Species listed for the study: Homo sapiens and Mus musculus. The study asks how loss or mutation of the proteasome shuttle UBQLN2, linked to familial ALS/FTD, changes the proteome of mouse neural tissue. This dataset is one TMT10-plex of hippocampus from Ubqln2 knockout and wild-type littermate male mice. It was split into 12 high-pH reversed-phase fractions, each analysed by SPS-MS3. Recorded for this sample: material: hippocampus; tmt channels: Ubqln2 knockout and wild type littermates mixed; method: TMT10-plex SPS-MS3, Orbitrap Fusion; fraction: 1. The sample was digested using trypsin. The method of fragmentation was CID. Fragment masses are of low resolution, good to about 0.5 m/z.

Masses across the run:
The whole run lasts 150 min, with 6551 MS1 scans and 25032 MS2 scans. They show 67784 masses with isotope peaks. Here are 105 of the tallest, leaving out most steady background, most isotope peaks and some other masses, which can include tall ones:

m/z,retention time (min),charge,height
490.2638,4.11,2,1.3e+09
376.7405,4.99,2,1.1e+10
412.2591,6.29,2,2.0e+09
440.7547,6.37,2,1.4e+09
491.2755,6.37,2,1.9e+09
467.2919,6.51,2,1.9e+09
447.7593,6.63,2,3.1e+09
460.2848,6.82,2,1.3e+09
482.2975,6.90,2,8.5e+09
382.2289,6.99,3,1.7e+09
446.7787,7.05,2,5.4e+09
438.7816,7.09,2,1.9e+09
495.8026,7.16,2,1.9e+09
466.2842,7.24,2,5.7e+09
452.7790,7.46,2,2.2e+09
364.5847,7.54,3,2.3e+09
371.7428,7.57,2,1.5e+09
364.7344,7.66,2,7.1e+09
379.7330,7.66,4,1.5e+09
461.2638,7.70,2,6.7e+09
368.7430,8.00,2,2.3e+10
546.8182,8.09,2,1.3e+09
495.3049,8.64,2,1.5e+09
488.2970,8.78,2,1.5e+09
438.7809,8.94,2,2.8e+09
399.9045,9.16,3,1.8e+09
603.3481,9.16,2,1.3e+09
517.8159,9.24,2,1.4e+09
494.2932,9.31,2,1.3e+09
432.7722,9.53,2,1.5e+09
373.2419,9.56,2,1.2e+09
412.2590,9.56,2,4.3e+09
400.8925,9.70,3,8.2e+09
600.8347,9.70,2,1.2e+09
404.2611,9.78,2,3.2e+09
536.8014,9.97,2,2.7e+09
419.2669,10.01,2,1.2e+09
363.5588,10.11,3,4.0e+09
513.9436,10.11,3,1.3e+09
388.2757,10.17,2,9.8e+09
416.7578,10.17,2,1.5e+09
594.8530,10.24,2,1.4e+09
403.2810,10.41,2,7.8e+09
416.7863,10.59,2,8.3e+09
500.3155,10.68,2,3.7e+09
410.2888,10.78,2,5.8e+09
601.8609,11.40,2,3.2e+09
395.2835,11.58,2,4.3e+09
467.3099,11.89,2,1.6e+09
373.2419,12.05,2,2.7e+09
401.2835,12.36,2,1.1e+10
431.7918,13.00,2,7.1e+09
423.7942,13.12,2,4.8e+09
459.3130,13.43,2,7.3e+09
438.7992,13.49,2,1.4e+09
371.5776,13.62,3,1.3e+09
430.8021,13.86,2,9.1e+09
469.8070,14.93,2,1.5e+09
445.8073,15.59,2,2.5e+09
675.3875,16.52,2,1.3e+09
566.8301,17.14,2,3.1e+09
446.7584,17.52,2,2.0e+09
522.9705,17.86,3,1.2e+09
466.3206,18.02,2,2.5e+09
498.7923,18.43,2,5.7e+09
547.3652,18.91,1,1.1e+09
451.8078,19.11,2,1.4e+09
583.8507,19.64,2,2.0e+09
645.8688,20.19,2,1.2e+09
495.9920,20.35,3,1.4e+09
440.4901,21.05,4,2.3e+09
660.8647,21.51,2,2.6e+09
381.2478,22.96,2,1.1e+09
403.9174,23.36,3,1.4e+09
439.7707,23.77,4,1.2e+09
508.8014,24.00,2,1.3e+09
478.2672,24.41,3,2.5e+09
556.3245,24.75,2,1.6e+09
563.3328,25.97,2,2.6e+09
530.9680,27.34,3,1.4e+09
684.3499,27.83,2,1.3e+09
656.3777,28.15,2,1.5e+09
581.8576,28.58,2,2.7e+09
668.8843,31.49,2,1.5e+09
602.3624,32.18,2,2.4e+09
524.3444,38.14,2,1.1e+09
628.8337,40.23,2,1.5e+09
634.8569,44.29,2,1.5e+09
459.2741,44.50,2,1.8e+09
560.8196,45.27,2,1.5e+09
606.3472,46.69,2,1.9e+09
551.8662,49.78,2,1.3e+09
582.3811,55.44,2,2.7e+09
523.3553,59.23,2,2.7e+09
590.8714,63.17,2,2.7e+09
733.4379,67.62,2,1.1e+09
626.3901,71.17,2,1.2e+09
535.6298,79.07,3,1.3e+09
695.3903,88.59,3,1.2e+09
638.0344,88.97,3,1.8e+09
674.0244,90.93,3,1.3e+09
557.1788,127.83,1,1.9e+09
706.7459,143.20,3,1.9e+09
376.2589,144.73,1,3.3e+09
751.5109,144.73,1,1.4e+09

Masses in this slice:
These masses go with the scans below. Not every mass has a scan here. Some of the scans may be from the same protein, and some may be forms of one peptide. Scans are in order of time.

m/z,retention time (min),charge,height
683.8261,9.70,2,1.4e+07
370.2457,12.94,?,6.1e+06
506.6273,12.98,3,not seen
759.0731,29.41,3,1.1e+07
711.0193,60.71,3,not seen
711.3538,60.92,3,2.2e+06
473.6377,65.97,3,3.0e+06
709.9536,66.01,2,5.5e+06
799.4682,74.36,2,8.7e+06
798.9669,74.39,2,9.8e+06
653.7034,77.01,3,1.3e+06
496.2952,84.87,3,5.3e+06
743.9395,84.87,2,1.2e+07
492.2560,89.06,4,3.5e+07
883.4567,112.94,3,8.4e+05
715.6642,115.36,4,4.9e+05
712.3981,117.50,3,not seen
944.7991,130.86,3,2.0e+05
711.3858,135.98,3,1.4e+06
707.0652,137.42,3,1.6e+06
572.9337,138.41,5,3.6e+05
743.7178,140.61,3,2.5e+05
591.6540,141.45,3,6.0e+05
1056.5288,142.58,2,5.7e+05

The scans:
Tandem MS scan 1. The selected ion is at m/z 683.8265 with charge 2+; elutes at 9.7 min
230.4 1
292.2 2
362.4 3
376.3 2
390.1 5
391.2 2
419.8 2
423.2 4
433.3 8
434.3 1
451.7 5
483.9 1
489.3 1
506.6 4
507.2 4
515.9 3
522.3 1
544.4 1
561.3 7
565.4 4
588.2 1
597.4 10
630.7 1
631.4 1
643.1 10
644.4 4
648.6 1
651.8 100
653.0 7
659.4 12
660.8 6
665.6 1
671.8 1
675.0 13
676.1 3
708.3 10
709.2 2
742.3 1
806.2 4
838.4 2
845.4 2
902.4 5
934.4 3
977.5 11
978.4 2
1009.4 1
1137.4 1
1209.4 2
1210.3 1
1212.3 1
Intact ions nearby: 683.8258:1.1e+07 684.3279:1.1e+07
Best candidate: (+42.01)-MYQGHM(+15.99)QGK(+229.16)
Certainty: 0.99
Other candidates: none in contention
Protein: PEX5-related protein (Pex5l, F8SLP8)
Annotated peaks:
675.0: parent-H2O++
659.4: b5
597.4: y8++
708.3: y4
433.3: y2
561.3: y3
451.7: y6++
902.4: y6
423.2: y5++
806.2: b6
515.9: y7++
934.4: b7
709.2: y4 iso1
434.3: y2 iso1

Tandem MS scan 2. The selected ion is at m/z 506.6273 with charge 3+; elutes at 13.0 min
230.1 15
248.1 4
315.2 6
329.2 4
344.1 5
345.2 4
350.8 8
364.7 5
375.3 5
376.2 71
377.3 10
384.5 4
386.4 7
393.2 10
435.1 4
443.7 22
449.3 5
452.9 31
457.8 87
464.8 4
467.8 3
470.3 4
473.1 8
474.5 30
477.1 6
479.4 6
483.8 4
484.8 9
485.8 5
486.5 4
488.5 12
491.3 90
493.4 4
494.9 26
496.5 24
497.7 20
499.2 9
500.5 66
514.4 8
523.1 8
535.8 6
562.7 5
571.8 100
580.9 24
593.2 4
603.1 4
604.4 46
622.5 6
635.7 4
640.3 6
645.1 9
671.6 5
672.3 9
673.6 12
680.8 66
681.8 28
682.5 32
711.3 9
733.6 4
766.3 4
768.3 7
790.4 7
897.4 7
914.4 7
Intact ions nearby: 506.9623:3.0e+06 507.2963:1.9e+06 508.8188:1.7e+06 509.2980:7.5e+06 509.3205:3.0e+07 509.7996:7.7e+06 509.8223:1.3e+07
Best candidate: (+229.16)-RPSSAGELDK(+229.16)
Certainty: 0.99
Other candidates: none in contention
Protein: Death-inducer obliterator 1 (Dido1, Q8C9B9)
Annotated peaks:
571.8: b9++
491.3: y2
457.8: b7++
376.2: y1
604.4: y3
474.5: y7++
393.2: b6++
377.3: y1 iso1
514.4: b8++
790.4: y5
914.4: b7
364.7: b5++

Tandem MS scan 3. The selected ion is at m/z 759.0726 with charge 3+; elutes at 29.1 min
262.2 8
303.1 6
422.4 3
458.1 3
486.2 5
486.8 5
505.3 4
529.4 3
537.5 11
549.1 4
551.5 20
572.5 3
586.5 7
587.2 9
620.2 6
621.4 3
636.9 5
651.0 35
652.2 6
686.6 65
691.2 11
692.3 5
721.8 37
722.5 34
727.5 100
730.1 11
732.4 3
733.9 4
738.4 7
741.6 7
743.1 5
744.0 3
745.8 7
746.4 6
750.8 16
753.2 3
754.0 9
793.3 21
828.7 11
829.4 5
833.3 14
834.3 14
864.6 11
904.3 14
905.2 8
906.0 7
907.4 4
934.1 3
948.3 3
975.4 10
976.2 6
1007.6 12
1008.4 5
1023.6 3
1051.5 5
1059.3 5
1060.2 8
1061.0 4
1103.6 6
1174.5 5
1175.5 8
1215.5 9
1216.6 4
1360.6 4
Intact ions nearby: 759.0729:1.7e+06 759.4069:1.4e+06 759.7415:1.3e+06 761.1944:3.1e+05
Best candidate: (+229.16)-K(+229.16)QQEEAQAAAAAASAESR
Certainty: 0.99
Other candidates: none in contention
Protein: Sodium channel protein type 2 subunit alpha (Scn2a, B1AWN6)
Annotated peaks:
686.6: b8++
721.8: b9++
651.0: b7++
793.3: b11++
551.5: b5++
833.3: y9
904.3: y10
1007.6: b16++
828.7: b12++
691.2: y7
975.4: y11
587.2: b1 or b6++
905.2: y10 iso1
262.2: y2
620.2: y6
1103.6: y12
976.2: y11 iso1
692.3: y7 iso1
1174.5: y13
486.8: b4++
549.1: y5
907.4: b14++
621.4: y6 iso1

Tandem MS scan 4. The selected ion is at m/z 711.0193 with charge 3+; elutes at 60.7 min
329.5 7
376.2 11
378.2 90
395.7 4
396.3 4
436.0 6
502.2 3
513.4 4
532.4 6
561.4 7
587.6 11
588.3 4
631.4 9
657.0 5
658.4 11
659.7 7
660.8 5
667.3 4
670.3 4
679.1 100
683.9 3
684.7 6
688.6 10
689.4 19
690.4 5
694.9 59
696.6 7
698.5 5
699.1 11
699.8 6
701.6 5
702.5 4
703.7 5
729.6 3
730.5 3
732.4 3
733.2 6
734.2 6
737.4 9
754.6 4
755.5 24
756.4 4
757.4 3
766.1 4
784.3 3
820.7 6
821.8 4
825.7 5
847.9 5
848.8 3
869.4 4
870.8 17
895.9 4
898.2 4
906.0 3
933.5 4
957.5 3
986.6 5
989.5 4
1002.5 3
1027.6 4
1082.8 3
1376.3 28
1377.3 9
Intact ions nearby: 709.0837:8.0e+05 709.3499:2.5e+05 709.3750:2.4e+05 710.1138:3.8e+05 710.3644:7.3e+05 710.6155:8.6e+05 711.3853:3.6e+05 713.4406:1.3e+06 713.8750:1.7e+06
Best candidate: (+229.16)-ESETGFM(+15.99)FSDPPGQK(+229.16)
Certainty: 0.99
Other candidates: none in contention
Protein: SLIT and NTRK-like protein 4 (Slitrk4, Q810B8)
Annotated peaks:
378.2: y5++
755.5: y5
587.6: b8++
376.2: y1
658.4: y4
688.6: b10++
737.4: b11++ or y5-H2O
631.4: b9++
561.4: y3
699.8: y10++
756.4: y5 iso1
1027.6: b7
957.5: y7

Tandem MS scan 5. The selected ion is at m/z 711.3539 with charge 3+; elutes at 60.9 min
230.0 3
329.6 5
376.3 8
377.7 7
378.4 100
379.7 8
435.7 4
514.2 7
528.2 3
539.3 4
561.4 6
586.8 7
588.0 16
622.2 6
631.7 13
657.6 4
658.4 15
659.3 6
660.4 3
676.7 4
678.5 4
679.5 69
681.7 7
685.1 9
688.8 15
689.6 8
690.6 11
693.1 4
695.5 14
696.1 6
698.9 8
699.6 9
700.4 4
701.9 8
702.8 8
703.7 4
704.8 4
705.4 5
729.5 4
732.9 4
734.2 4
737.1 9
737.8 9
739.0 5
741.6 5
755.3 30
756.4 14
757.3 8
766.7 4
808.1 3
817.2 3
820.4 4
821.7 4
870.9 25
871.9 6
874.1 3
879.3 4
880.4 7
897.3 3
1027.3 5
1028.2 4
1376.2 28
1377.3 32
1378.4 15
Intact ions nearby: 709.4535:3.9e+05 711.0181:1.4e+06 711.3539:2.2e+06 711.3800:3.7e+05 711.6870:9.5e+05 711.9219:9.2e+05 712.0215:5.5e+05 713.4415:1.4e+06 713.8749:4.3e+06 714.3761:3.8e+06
Best candidate: (+229.16)-ESETGFM(+15.99)FSDPPGQK(+229.16) selected as M+1
Certainty: 0.99
Other candidates: none in contention
Protein: SLIT and NTRK-like protein 4 (Slitrk4, Q810B8)
Annotated peaks:
378.4: y5++
679.5: b10-H2O++
755.3: y5
588.0: b8++
688.8: b10++
658.4: y4
756.4: y5 iso1
631.7: b9++
699.6: y10++
376.3: y1
880.4: b6
561.4: y3
659.3: y4 iso1
1027.3: b7
1028.2: b7 iso1

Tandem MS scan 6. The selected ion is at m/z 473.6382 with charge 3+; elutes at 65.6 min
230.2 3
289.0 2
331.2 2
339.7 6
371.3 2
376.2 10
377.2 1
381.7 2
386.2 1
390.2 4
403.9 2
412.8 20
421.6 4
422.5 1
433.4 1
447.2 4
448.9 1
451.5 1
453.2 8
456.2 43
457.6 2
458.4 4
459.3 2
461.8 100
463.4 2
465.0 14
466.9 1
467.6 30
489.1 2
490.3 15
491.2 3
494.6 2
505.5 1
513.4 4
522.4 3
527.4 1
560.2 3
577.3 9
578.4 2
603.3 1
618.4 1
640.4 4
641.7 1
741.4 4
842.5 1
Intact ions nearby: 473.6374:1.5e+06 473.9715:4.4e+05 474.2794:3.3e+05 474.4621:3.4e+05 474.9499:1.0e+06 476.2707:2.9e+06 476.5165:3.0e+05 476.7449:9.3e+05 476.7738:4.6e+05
Best candidate: (+229.16)-ALLLTTSNK(+229.16)
Certainty: 0.99
Other candidates: none in contention
Protein: Tax1-binding protein 1 homolog (Tax1bp1, Q3UKC1)
Annotated peaks:
456.2: b7-H2O++
467.6: parent-H2O+++
412.8: b6-H2O++
490.3: y2
465.0: b7++
376.2: y1
577.3: y3
339.7: y4++
447.2: y6++
640.4: b4
741.4: b5
390.2: y5++
513.4: b8-H2O++
522.4: b8++
491.2: y2 iso1
371.3: b5++
578.4: y3 iso1
377.2: y1 iso1
842.5: b6

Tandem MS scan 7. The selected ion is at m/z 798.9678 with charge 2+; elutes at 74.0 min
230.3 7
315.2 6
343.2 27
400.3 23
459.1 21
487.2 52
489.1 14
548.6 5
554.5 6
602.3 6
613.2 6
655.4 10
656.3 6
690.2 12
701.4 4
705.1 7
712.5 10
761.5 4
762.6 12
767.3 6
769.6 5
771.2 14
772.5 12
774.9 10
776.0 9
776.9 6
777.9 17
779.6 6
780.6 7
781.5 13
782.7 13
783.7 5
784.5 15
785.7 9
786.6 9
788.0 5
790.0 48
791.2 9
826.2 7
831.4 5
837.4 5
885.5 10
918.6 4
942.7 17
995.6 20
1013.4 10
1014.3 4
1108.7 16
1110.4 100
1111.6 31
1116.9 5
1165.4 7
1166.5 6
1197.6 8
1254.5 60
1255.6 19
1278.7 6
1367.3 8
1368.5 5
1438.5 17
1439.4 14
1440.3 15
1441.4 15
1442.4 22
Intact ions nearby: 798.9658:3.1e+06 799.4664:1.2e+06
Best candidate: (+229.16)-LGSPAGSPVLGISGR
Certainty: 0.99
Other candidates: none in contention
Protein: Diacylglycerol kinase theta (Dgkq, Q6P5E8)
Annotated peaks:
1110.4: y12
1254.5: y14
487.2: b3
790.0: parent-H2O++
1111.6: y12 iso1
343.2: b1
400.3: b2
459.1: a3
995.6: b9
1255.6: y14 iso1
942.7: y10
1108.7: b10
489.1: y5
781.5: b7-H2O or y8-NH3
885.5: y9
712.5: b6
655.4: b5
1013.4: y11
1197.6: y13
1278.7: b12
315.2: a1
602.3: y6
701.4: y7
1014.3: y11 iso1

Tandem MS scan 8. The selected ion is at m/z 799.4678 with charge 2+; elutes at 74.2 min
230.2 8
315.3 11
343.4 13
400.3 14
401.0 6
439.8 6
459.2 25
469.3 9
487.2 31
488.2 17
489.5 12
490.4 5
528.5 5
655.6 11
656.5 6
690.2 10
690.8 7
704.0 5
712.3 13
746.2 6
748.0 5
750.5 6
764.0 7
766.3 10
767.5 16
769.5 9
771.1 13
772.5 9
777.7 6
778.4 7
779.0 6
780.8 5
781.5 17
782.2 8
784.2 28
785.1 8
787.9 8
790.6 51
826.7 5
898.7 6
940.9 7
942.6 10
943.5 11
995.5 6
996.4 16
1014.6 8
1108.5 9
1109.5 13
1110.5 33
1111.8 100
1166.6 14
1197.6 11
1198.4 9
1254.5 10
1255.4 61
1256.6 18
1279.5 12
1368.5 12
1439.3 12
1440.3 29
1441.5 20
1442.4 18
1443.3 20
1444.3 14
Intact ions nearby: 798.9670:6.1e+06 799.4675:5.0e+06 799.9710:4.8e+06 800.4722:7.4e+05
Best candidate: (+229.16)-LGSPAGSPVLGISGR selected as M+1
Certainty: 0.99
Other candidates: none in contention
Protein: Diacylglycerol kinase theta (Dgkq, Q6P5E8)
Annotated peaks:
1110.5: y12
487.2: b3
459.2: a3
781.5: b7-H2O or y8-NH3
996.4: y11-NH3
400.3: b2
712.3: b6
343.4: b1
655.6: b5
315.3: a1
1197.6: y13
942.6: y10
1254.5: y14
1198.4: y13 iso1
1108.5: b10
469.3: b3-H2O
656.5: b5 iso1

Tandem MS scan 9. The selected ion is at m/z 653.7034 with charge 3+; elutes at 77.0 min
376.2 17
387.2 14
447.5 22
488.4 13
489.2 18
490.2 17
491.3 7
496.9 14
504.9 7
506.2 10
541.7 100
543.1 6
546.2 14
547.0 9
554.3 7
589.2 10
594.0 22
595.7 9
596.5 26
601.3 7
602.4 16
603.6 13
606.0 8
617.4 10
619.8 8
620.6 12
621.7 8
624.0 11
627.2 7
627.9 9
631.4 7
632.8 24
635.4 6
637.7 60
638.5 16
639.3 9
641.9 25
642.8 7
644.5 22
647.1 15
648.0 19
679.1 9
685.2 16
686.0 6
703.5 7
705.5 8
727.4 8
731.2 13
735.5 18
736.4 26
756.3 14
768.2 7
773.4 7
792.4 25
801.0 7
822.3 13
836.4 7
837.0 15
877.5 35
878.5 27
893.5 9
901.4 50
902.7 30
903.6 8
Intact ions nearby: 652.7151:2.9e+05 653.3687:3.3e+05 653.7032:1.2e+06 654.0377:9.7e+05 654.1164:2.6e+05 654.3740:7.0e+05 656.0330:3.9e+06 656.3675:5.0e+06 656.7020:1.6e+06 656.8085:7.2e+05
Best candidate: (+229.16)-EEERPPDFQLLK(+229.16)
Certainty: 0.99
Other candidates: none in contention
Protein: Putative RNA polymerase II subunit B1 CTD phosphatase Rpap2 (Rpap2, Q8VC34)
Annotated peaks:
541.7: b7++
877.5: y5
594.0: y8++
489.2: y2
376.2: y1
602.4: y3
387.2: b4++
496.9: y6++
756.3: b4-NH3
589.2: a3
617.4: b3
801.0: y11++
773.4: b4

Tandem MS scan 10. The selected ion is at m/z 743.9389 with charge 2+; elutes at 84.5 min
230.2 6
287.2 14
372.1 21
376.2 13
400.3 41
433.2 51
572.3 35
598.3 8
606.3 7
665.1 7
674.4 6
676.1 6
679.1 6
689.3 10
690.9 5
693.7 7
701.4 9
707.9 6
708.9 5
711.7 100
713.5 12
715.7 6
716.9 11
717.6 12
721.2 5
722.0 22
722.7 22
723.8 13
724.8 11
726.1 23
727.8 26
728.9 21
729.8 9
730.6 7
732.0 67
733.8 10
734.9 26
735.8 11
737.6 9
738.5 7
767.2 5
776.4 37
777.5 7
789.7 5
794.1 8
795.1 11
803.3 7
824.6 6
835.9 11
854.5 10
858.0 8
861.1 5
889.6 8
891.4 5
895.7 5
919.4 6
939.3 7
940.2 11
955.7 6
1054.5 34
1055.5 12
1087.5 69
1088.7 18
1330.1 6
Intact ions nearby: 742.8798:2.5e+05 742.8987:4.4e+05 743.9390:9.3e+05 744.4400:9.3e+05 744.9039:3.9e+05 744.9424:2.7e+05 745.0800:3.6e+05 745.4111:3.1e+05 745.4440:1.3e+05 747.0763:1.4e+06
Best candidate: (+229.16)-GIPTLPMN(+0.98)GK(+229.16)
Certainty: 0.98
Other candidates: none in contention
Protein: Sodium channel protein type 2 subunit alpha (Scn2a, B1AWN6)
Annotated peaks:
1087.5: y8
433.2: y2
400.3: b2
776.4: y5
1054.5: b8
734.9: parent-H2O++
372.1: a2
1088.7: y8 iso1
287.2: b1
376.2: y1
1055.5: b8 iso1
598.3: b4
889.6: y6
777.5: y5 iso1

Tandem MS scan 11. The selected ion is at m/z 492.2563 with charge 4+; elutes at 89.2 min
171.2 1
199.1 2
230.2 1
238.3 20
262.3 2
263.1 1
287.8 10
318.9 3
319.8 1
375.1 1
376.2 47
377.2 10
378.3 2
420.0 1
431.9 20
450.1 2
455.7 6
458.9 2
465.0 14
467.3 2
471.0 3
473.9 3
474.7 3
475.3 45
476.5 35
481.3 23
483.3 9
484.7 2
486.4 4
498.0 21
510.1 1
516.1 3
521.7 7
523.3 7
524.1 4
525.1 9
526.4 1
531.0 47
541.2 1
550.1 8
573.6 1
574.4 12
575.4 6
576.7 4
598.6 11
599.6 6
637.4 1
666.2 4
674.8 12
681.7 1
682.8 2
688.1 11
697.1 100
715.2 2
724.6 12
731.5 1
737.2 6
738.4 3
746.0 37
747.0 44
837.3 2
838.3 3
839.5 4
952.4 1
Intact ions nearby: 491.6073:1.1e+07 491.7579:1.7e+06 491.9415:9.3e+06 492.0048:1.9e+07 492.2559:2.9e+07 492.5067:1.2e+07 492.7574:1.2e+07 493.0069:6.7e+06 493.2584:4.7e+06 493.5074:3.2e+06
Best candidate: unidentified

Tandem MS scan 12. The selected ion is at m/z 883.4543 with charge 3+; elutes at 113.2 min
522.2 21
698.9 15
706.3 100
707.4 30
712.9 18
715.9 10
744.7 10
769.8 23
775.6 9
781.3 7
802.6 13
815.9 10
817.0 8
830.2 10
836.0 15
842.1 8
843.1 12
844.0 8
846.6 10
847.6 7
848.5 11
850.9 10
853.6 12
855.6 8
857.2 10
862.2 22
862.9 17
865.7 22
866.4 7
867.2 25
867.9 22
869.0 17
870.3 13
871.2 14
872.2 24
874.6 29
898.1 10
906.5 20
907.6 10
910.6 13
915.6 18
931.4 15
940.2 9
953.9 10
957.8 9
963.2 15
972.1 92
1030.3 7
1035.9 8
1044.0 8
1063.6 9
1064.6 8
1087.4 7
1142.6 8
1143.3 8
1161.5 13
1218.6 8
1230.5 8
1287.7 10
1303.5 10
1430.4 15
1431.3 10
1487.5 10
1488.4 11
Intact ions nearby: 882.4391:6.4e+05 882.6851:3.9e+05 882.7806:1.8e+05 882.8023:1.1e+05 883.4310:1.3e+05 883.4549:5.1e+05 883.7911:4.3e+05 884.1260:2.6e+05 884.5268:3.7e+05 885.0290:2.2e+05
Best candidate: (+229.16)-LGETLQGTLC(+57.02)GAGPTSGLPSPSYR
Certainty: 0.90
Other candidates: none in contention
Protein: Lysosomal-trafficking regulator (Lyst, P97412)
Annotated peaks:
706.3: y6
972.1: b18++
707.4: y6 iso1
522.2: y4
906.5: b17-H2O++
915.6: b17++
1430.4: b12
963.2: y9
871.2: b6
1161.5: y11
715.9: b12++
1431.3: b12 iso1
744.7: b13++ or y15-H2O++
1487.5: b13
1218.6: y12
1142.6: b9

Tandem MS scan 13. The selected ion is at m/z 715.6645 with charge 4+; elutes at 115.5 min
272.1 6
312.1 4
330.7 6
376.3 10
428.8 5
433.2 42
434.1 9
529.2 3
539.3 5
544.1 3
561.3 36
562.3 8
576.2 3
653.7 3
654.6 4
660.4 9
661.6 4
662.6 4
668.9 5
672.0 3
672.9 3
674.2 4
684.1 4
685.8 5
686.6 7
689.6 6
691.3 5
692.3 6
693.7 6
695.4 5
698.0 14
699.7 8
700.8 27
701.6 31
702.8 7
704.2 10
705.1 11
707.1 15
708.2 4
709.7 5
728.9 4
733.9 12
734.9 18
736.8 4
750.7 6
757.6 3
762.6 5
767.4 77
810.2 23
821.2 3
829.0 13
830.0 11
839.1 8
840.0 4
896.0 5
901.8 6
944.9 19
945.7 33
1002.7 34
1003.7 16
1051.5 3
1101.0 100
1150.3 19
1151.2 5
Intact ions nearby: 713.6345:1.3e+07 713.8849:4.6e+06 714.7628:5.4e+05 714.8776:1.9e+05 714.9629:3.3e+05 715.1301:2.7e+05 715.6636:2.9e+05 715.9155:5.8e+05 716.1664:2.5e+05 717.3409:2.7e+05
Best candidate: (+229.16)-NITLSLVANPSHLEAVDPVVQGK(+229.16)
Certainty: 0.99
Other candidates: none in contention
Protein: 2-oxoglutarate dehydrogenase-like, mitochondrial (OGDHL, Q9ULD0, Homo sapiens)
Annotated peaks:
1101.0: b19++
433.2: y2
561.3: y3
1002.7: b17++
945.7: y16++
701.6: y18+++
1150.3: b20++
944.9: b16++
376.3: y1
434.1: y2 iso1
660.4: y4
562.3: y3 iso1
692.3: y11++

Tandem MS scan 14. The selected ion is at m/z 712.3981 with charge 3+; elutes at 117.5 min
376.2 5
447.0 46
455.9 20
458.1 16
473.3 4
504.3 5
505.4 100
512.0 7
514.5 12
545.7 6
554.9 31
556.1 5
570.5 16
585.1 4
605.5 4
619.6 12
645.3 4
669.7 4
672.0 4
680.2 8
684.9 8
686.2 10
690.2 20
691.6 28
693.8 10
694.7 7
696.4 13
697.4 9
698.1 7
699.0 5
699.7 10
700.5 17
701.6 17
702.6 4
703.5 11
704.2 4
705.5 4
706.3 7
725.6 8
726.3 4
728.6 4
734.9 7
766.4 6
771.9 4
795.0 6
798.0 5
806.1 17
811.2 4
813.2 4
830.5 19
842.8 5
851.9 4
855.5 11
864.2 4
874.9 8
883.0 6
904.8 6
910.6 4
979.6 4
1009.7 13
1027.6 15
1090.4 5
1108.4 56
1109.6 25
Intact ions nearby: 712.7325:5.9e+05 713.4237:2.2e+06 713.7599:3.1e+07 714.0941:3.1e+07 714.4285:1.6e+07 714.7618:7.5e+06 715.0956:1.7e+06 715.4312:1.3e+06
Best candidate: (+229.16)-LAAAVATTVPFSATM(+15.99)SPVR
Certainty: 0.90
Other candidates: none in contention
Protein: Oxysterol-binding protein-related protein 6 (Osbpl6, Q8BXR9)
Annotated peaks:
505.4: b9-H2O++
1108.4: y10
554.9: y10++
1109.6: y10 iso1
830.5: b15-H2O++
458.1: y4
1027.6: b9
696.4: y13-H2O++
514.5: b9++
680.2: b12++
883.0: b16++
726.3: b6
705.5: y13++
864.2: y8

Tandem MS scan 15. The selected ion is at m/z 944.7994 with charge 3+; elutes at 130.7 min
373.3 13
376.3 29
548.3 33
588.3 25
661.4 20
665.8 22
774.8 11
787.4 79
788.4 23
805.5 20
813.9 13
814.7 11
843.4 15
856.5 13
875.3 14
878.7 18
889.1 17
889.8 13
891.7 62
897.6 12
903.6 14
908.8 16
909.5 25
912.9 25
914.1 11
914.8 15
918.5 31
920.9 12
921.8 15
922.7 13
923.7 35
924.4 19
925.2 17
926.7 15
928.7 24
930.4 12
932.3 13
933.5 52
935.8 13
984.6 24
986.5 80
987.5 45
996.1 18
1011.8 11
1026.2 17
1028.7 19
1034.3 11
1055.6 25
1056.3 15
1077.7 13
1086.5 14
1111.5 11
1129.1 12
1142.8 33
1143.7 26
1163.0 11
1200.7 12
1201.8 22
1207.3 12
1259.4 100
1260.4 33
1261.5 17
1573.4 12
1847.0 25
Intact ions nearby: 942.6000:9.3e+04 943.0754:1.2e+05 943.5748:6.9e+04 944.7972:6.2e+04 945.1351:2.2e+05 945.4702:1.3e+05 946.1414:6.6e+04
Best candidate: (+229.16)-EM(+15.99)YDDGVGFPFQSQPDLIGDK(+229.16)
Certainty: 0.99
Other candidates: none in contention
Protein: Protein O-GlcNAcase (Oga, Q9EQQ9)
Annotated peaks:
1259.4: b9
986.5: y7
787.4: y12++
987.5: y7 iso1
923.7: b14++
1260.4: b9 iso1
548.3: y3
1142.8: b18++
376.3: y1
1055.6: b7
1201.8: y9
665.8: y10++
661.4: y4
1086.5: b17++
1077.7: b17-H2O++
889.8: y14++ or y6

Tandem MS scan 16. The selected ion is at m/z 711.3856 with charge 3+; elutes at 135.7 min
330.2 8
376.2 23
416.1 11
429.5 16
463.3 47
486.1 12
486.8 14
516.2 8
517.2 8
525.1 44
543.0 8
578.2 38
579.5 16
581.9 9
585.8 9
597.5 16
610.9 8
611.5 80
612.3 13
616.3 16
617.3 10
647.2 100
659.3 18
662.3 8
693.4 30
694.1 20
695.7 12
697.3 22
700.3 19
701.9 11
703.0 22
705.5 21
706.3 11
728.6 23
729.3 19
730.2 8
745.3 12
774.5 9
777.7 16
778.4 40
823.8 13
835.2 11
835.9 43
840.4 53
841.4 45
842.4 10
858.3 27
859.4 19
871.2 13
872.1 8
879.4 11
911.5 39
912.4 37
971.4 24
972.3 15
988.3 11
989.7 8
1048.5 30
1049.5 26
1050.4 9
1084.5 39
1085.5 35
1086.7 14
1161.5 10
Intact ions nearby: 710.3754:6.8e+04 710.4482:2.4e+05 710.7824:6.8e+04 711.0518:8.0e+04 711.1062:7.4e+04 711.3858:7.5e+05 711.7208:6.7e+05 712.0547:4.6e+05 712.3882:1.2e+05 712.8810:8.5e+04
Best candidate: (+229.16)-ADTVNQILHAFDDSK(+229.16)
Certainty: 0.99
Other candidates: none in contention
Protein: Scaffold attachment factor B2 (Safb2, Q80YR5)
Annotated peaks:
647.2: b10++
611.5: b9++ or y14+++
840.4: y5
463.3: y2
525.1: y7++
1084.5: b8
911.5: y6
578.2: y3
1048.5: y7
858.3: b6
971.4: b7
376.2: y1
705.5: parent-H2O+++
859.4: b6 iso1
616.3: b4
972.3: b7 iso1
486.8: b7++
701.9: y10++
416.1: b2
879.4: b14++
1161.5: y8
543.0: b8++

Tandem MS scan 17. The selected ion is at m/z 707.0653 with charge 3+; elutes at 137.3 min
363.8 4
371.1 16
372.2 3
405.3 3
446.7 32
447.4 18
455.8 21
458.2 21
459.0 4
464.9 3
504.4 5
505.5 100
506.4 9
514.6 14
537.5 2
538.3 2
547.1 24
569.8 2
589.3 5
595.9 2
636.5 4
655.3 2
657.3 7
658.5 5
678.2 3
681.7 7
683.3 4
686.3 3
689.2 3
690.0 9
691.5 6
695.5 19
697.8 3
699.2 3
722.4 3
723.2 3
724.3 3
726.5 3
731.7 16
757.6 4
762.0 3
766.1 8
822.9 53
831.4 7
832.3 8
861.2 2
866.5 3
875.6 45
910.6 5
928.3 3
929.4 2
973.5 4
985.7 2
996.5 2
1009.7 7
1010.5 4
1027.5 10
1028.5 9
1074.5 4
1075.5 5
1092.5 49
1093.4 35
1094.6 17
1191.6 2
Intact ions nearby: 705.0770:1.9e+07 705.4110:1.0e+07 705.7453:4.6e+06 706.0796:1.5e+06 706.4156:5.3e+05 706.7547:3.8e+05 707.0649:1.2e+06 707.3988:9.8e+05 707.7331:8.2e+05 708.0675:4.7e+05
Compared with scan 14, the neutral mass is about 16.00 Da lighter. The peaks in common include scan 14's b6, b9, b9++ and y4. Moved by the same mass, divided by the ion's charge: scan 14's y10 to 1092.5, y10++ to 547.1.
Best candidate: (+229.16)-LAAAVATTVPFSATMSPVR
Certainty: 0.90
Other candidates: none in contention
Protein: Oxysterol-binding protein-related protein 6 (Osbpl6, Q8BXR9)
Annotated peaks:
505.5: b9-H2O++
822.9: b15-H2O++
1092.5: y10
1093.4: y10 iso1
547.1: y10++
458.2: y4
371.1: y3
514.6: b9++
1027.5: b9
766.1: b14++
1075.5: y10-NH3
589.3: y5
459.0: y4 iso1
1074.5: y10-H2O
726.5: b6
372.2: y3 iso1
655.3: b5
1191.6: y11

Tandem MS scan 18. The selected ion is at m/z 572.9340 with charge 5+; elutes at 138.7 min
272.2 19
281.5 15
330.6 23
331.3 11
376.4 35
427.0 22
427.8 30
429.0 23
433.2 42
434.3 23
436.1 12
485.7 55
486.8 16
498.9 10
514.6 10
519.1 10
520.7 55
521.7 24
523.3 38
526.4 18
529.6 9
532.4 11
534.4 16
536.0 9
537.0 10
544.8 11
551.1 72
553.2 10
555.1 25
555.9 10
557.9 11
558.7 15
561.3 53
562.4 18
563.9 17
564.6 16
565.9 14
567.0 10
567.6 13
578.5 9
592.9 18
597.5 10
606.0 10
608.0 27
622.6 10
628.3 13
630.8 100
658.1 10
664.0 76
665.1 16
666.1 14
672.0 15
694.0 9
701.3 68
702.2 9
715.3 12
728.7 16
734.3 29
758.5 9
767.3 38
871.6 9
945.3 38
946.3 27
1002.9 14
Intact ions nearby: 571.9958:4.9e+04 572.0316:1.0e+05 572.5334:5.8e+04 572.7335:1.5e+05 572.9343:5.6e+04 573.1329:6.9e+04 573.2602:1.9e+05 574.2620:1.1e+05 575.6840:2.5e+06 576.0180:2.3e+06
Best candidate: (+229.16)-NITLSLVANPSHLEAVDPVVQGK(+229.16) selected as M+1
Certainty: 0.95
Other candidates: none in contention
Protein: 2-oxoglutarate dehydrogenase-like, mitochondrial (OGDHL, Q9ULD0, Homo sapiens)
Annotated peaks:
630.8: y16+++
664.0: y17+++
561.3: y3
433.2: y2
945.3: y16++ or b16++
376.4: y1
562.4: y3 iso1
758.5: b5
871.6: b6

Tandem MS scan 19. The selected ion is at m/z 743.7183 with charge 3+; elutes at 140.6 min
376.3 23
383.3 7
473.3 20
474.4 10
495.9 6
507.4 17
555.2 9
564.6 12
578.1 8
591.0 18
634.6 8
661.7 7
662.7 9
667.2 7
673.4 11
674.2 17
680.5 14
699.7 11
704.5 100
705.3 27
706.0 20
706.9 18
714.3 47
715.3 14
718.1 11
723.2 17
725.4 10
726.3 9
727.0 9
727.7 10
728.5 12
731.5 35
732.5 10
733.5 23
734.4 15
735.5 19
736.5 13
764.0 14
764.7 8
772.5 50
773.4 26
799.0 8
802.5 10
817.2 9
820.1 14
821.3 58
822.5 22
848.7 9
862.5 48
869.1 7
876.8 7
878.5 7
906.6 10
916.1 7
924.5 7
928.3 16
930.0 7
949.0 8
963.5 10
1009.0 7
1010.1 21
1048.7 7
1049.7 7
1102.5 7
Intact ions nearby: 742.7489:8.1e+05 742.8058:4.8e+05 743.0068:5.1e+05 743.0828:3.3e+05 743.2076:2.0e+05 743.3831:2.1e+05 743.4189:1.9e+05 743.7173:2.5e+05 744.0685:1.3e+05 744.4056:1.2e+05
Best candidate: (+229.16)-LNFMSLNNMNETQSK(+229.16)
Certainty: 0.90
Other candidates: none in contention
Protein: Centrosomal protein of 290 kDa (Cep290, Q6A078)
Annotated peaks:
704.5: y10++
821.3: y5
376.3: y1
735.5: b4
591.0: y8++
820.1: b12++
1049.7: b7

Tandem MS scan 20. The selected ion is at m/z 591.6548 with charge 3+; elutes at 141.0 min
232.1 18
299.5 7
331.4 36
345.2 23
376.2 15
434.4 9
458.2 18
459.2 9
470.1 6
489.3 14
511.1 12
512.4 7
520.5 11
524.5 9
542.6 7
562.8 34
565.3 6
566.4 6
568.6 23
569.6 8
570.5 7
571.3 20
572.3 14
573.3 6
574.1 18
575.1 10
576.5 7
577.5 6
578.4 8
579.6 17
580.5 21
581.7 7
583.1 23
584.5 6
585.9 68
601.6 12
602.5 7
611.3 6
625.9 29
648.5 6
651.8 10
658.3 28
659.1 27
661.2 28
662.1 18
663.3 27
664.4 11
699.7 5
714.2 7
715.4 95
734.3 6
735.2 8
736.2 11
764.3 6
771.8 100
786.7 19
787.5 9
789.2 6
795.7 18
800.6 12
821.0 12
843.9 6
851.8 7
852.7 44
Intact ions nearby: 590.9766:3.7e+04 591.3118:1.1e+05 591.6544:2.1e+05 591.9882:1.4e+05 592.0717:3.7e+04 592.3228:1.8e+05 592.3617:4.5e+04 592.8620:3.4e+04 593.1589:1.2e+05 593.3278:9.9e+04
Best candidate: (+229.16)-YDEVMATYILLGR
Certainty: 0.90
Other candidates: none in contention
Protein: Serine/threonine-protein kinase MARK1 (Mark1, Q8VHJ5)
Annotated peaks:
771.8: b11++
585.9: parent-H2O+++
658.3: b9++
345.2: y3
571.3: y5
458.2: y4
232.1: y2
520.5: b7++
736.2: b4
734.3: y6

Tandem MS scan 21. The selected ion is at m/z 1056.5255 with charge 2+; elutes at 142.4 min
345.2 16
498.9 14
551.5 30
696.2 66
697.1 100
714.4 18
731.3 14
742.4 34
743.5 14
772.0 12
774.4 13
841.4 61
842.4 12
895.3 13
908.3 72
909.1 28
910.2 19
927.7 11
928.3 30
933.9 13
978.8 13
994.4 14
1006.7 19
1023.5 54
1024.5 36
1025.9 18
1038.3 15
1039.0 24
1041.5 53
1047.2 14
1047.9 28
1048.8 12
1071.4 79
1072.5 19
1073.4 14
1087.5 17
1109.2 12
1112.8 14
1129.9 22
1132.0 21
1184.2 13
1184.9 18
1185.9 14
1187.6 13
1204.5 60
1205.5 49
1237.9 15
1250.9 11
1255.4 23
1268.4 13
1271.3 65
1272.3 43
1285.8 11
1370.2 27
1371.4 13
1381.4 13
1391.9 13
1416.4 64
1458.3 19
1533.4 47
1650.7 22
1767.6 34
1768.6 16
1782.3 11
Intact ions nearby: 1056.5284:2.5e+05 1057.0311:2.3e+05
Best candidate: (+229.16)-DSFYVSLYPDFSSLSR
Certainty: 0.99
Other candidates: none in contention
Protein: Glutamate receptor ionotropic, kainate 2 (Grik2, P39087)
Annotated peaks:
1071.4: y9
908.3: y8
696.2: y6
1271.3: y11
1416.4: b10
841.4: b5
1204.5: b8
1023.5: b7-H2O
1041.5: b7
1205.5: b8 iso1
1533.4: y13
1272.3: y11 iso1
1024.5: b7-H2O iso1
742.4: b4
1767.6: y15
928.3: b6
909.1: y8 iso1
1650.7: b12
1072.5: y9 iso1
345.2: b1
1768.6: y15 iso1
743.5: b4 iso1
1047.2: parent-H2O++
842.4: b5 iso1

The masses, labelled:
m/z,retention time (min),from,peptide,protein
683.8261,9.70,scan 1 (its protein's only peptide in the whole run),(+42.01)-MYQGHM(+15.99)QGK(+229.16),Pex5l (rests on one peptide)
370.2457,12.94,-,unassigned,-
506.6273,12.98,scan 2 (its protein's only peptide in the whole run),(+229.16)-RPSSAGELDK(+229.16),Dido1 (rests on one peptide)
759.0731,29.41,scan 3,(+229.16)-K(+229.16)QQEEAQAAAAAASAESR,Scn2a
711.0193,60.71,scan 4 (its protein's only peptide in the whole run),(+229.16)-ESETGFM(+15.99)FSDPPGQK(+229.16),Slitrk4 (rests on one peptide)
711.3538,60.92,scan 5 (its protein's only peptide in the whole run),(+229.16)-ESETGFM(+15.99)FSDPPGQK(+229.16) selected as M+1,Slitrk4 (rests on one peptide)
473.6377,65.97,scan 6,(+229.16)-ALLLTTSNK(+229.16),Tax1bp1
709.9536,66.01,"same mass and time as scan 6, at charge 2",(+229.16)-ALLLTTSNK(+229.16),Tax1bp1
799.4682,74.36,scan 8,(+229.16)-LGSPAGSPVLGISGR selected as M+1,Dgkq
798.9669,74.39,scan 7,(+229.16)-LGSPAGSPVLGISGR,Dgkq
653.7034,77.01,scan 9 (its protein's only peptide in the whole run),(+229.16)-EEERPPDFQLLK(+229.16),Rpap2 (rests on one peptide)
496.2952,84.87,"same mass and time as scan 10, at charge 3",(+229.16)-GIPTLPMN(+0.98)GK(+229.16),Scn2a
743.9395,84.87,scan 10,(+229.16)-GIPTLPMN(+0.98)GK(+229.16),Scn2a
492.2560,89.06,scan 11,unassigned,-
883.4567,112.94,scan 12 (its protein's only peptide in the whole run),(+229.16)-LGETLQGTLC(+57.02)GAGPTSGLPSPSYR,Lyst (rests on one peptide)
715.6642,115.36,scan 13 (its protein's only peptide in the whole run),(+229.16)-NITLSLVANPSHLEAVDPVVQGK(+229.16),OGDHL (rests on one peptide)
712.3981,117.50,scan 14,(+229.16)-LAAAVATTVPFSATM(+15.99)SPVR,Osbpl6
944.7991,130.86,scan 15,(+229.16)-EM(+15.99)YDDGVGFPFQSQPDLIGDK(+229.16),Oga
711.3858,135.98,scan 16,(+229.16)-ADTVNQILHAFDDSK(+229.16),Safb2
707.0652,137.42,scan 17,(+229.16)-LAAAVATTVPFSATMSPVR,Osbpl6
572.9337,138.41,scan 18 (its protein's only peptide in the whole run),(+229.16)-NITLSLVANPSHLEAVDPVVQGK(+229.16) selected as M+1,OGDHL (rests on one peptide)
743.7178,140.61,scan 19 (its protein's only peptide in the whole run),(+229.16)-LNFMSLNNMNETQSK(+229.16),Cep290 (rests on one peptide)
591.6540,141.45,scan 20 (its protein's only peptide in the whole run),(+229.16)-YDEVMATYILLGR,Mark1 (rests on one peptide)
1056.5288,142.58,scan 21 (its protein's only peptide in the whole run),(+229.16)-DSFYVSLYPDFSSLSR,Grik2 (rests on one peptide)

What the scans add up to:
- Scans 3 and 10: 2 peptides of Sodium channel protein type 2 subunit alpha (Scn2a, B1AWN6). These scans cover residues 455-472 and 634-643 of its 2006 residues.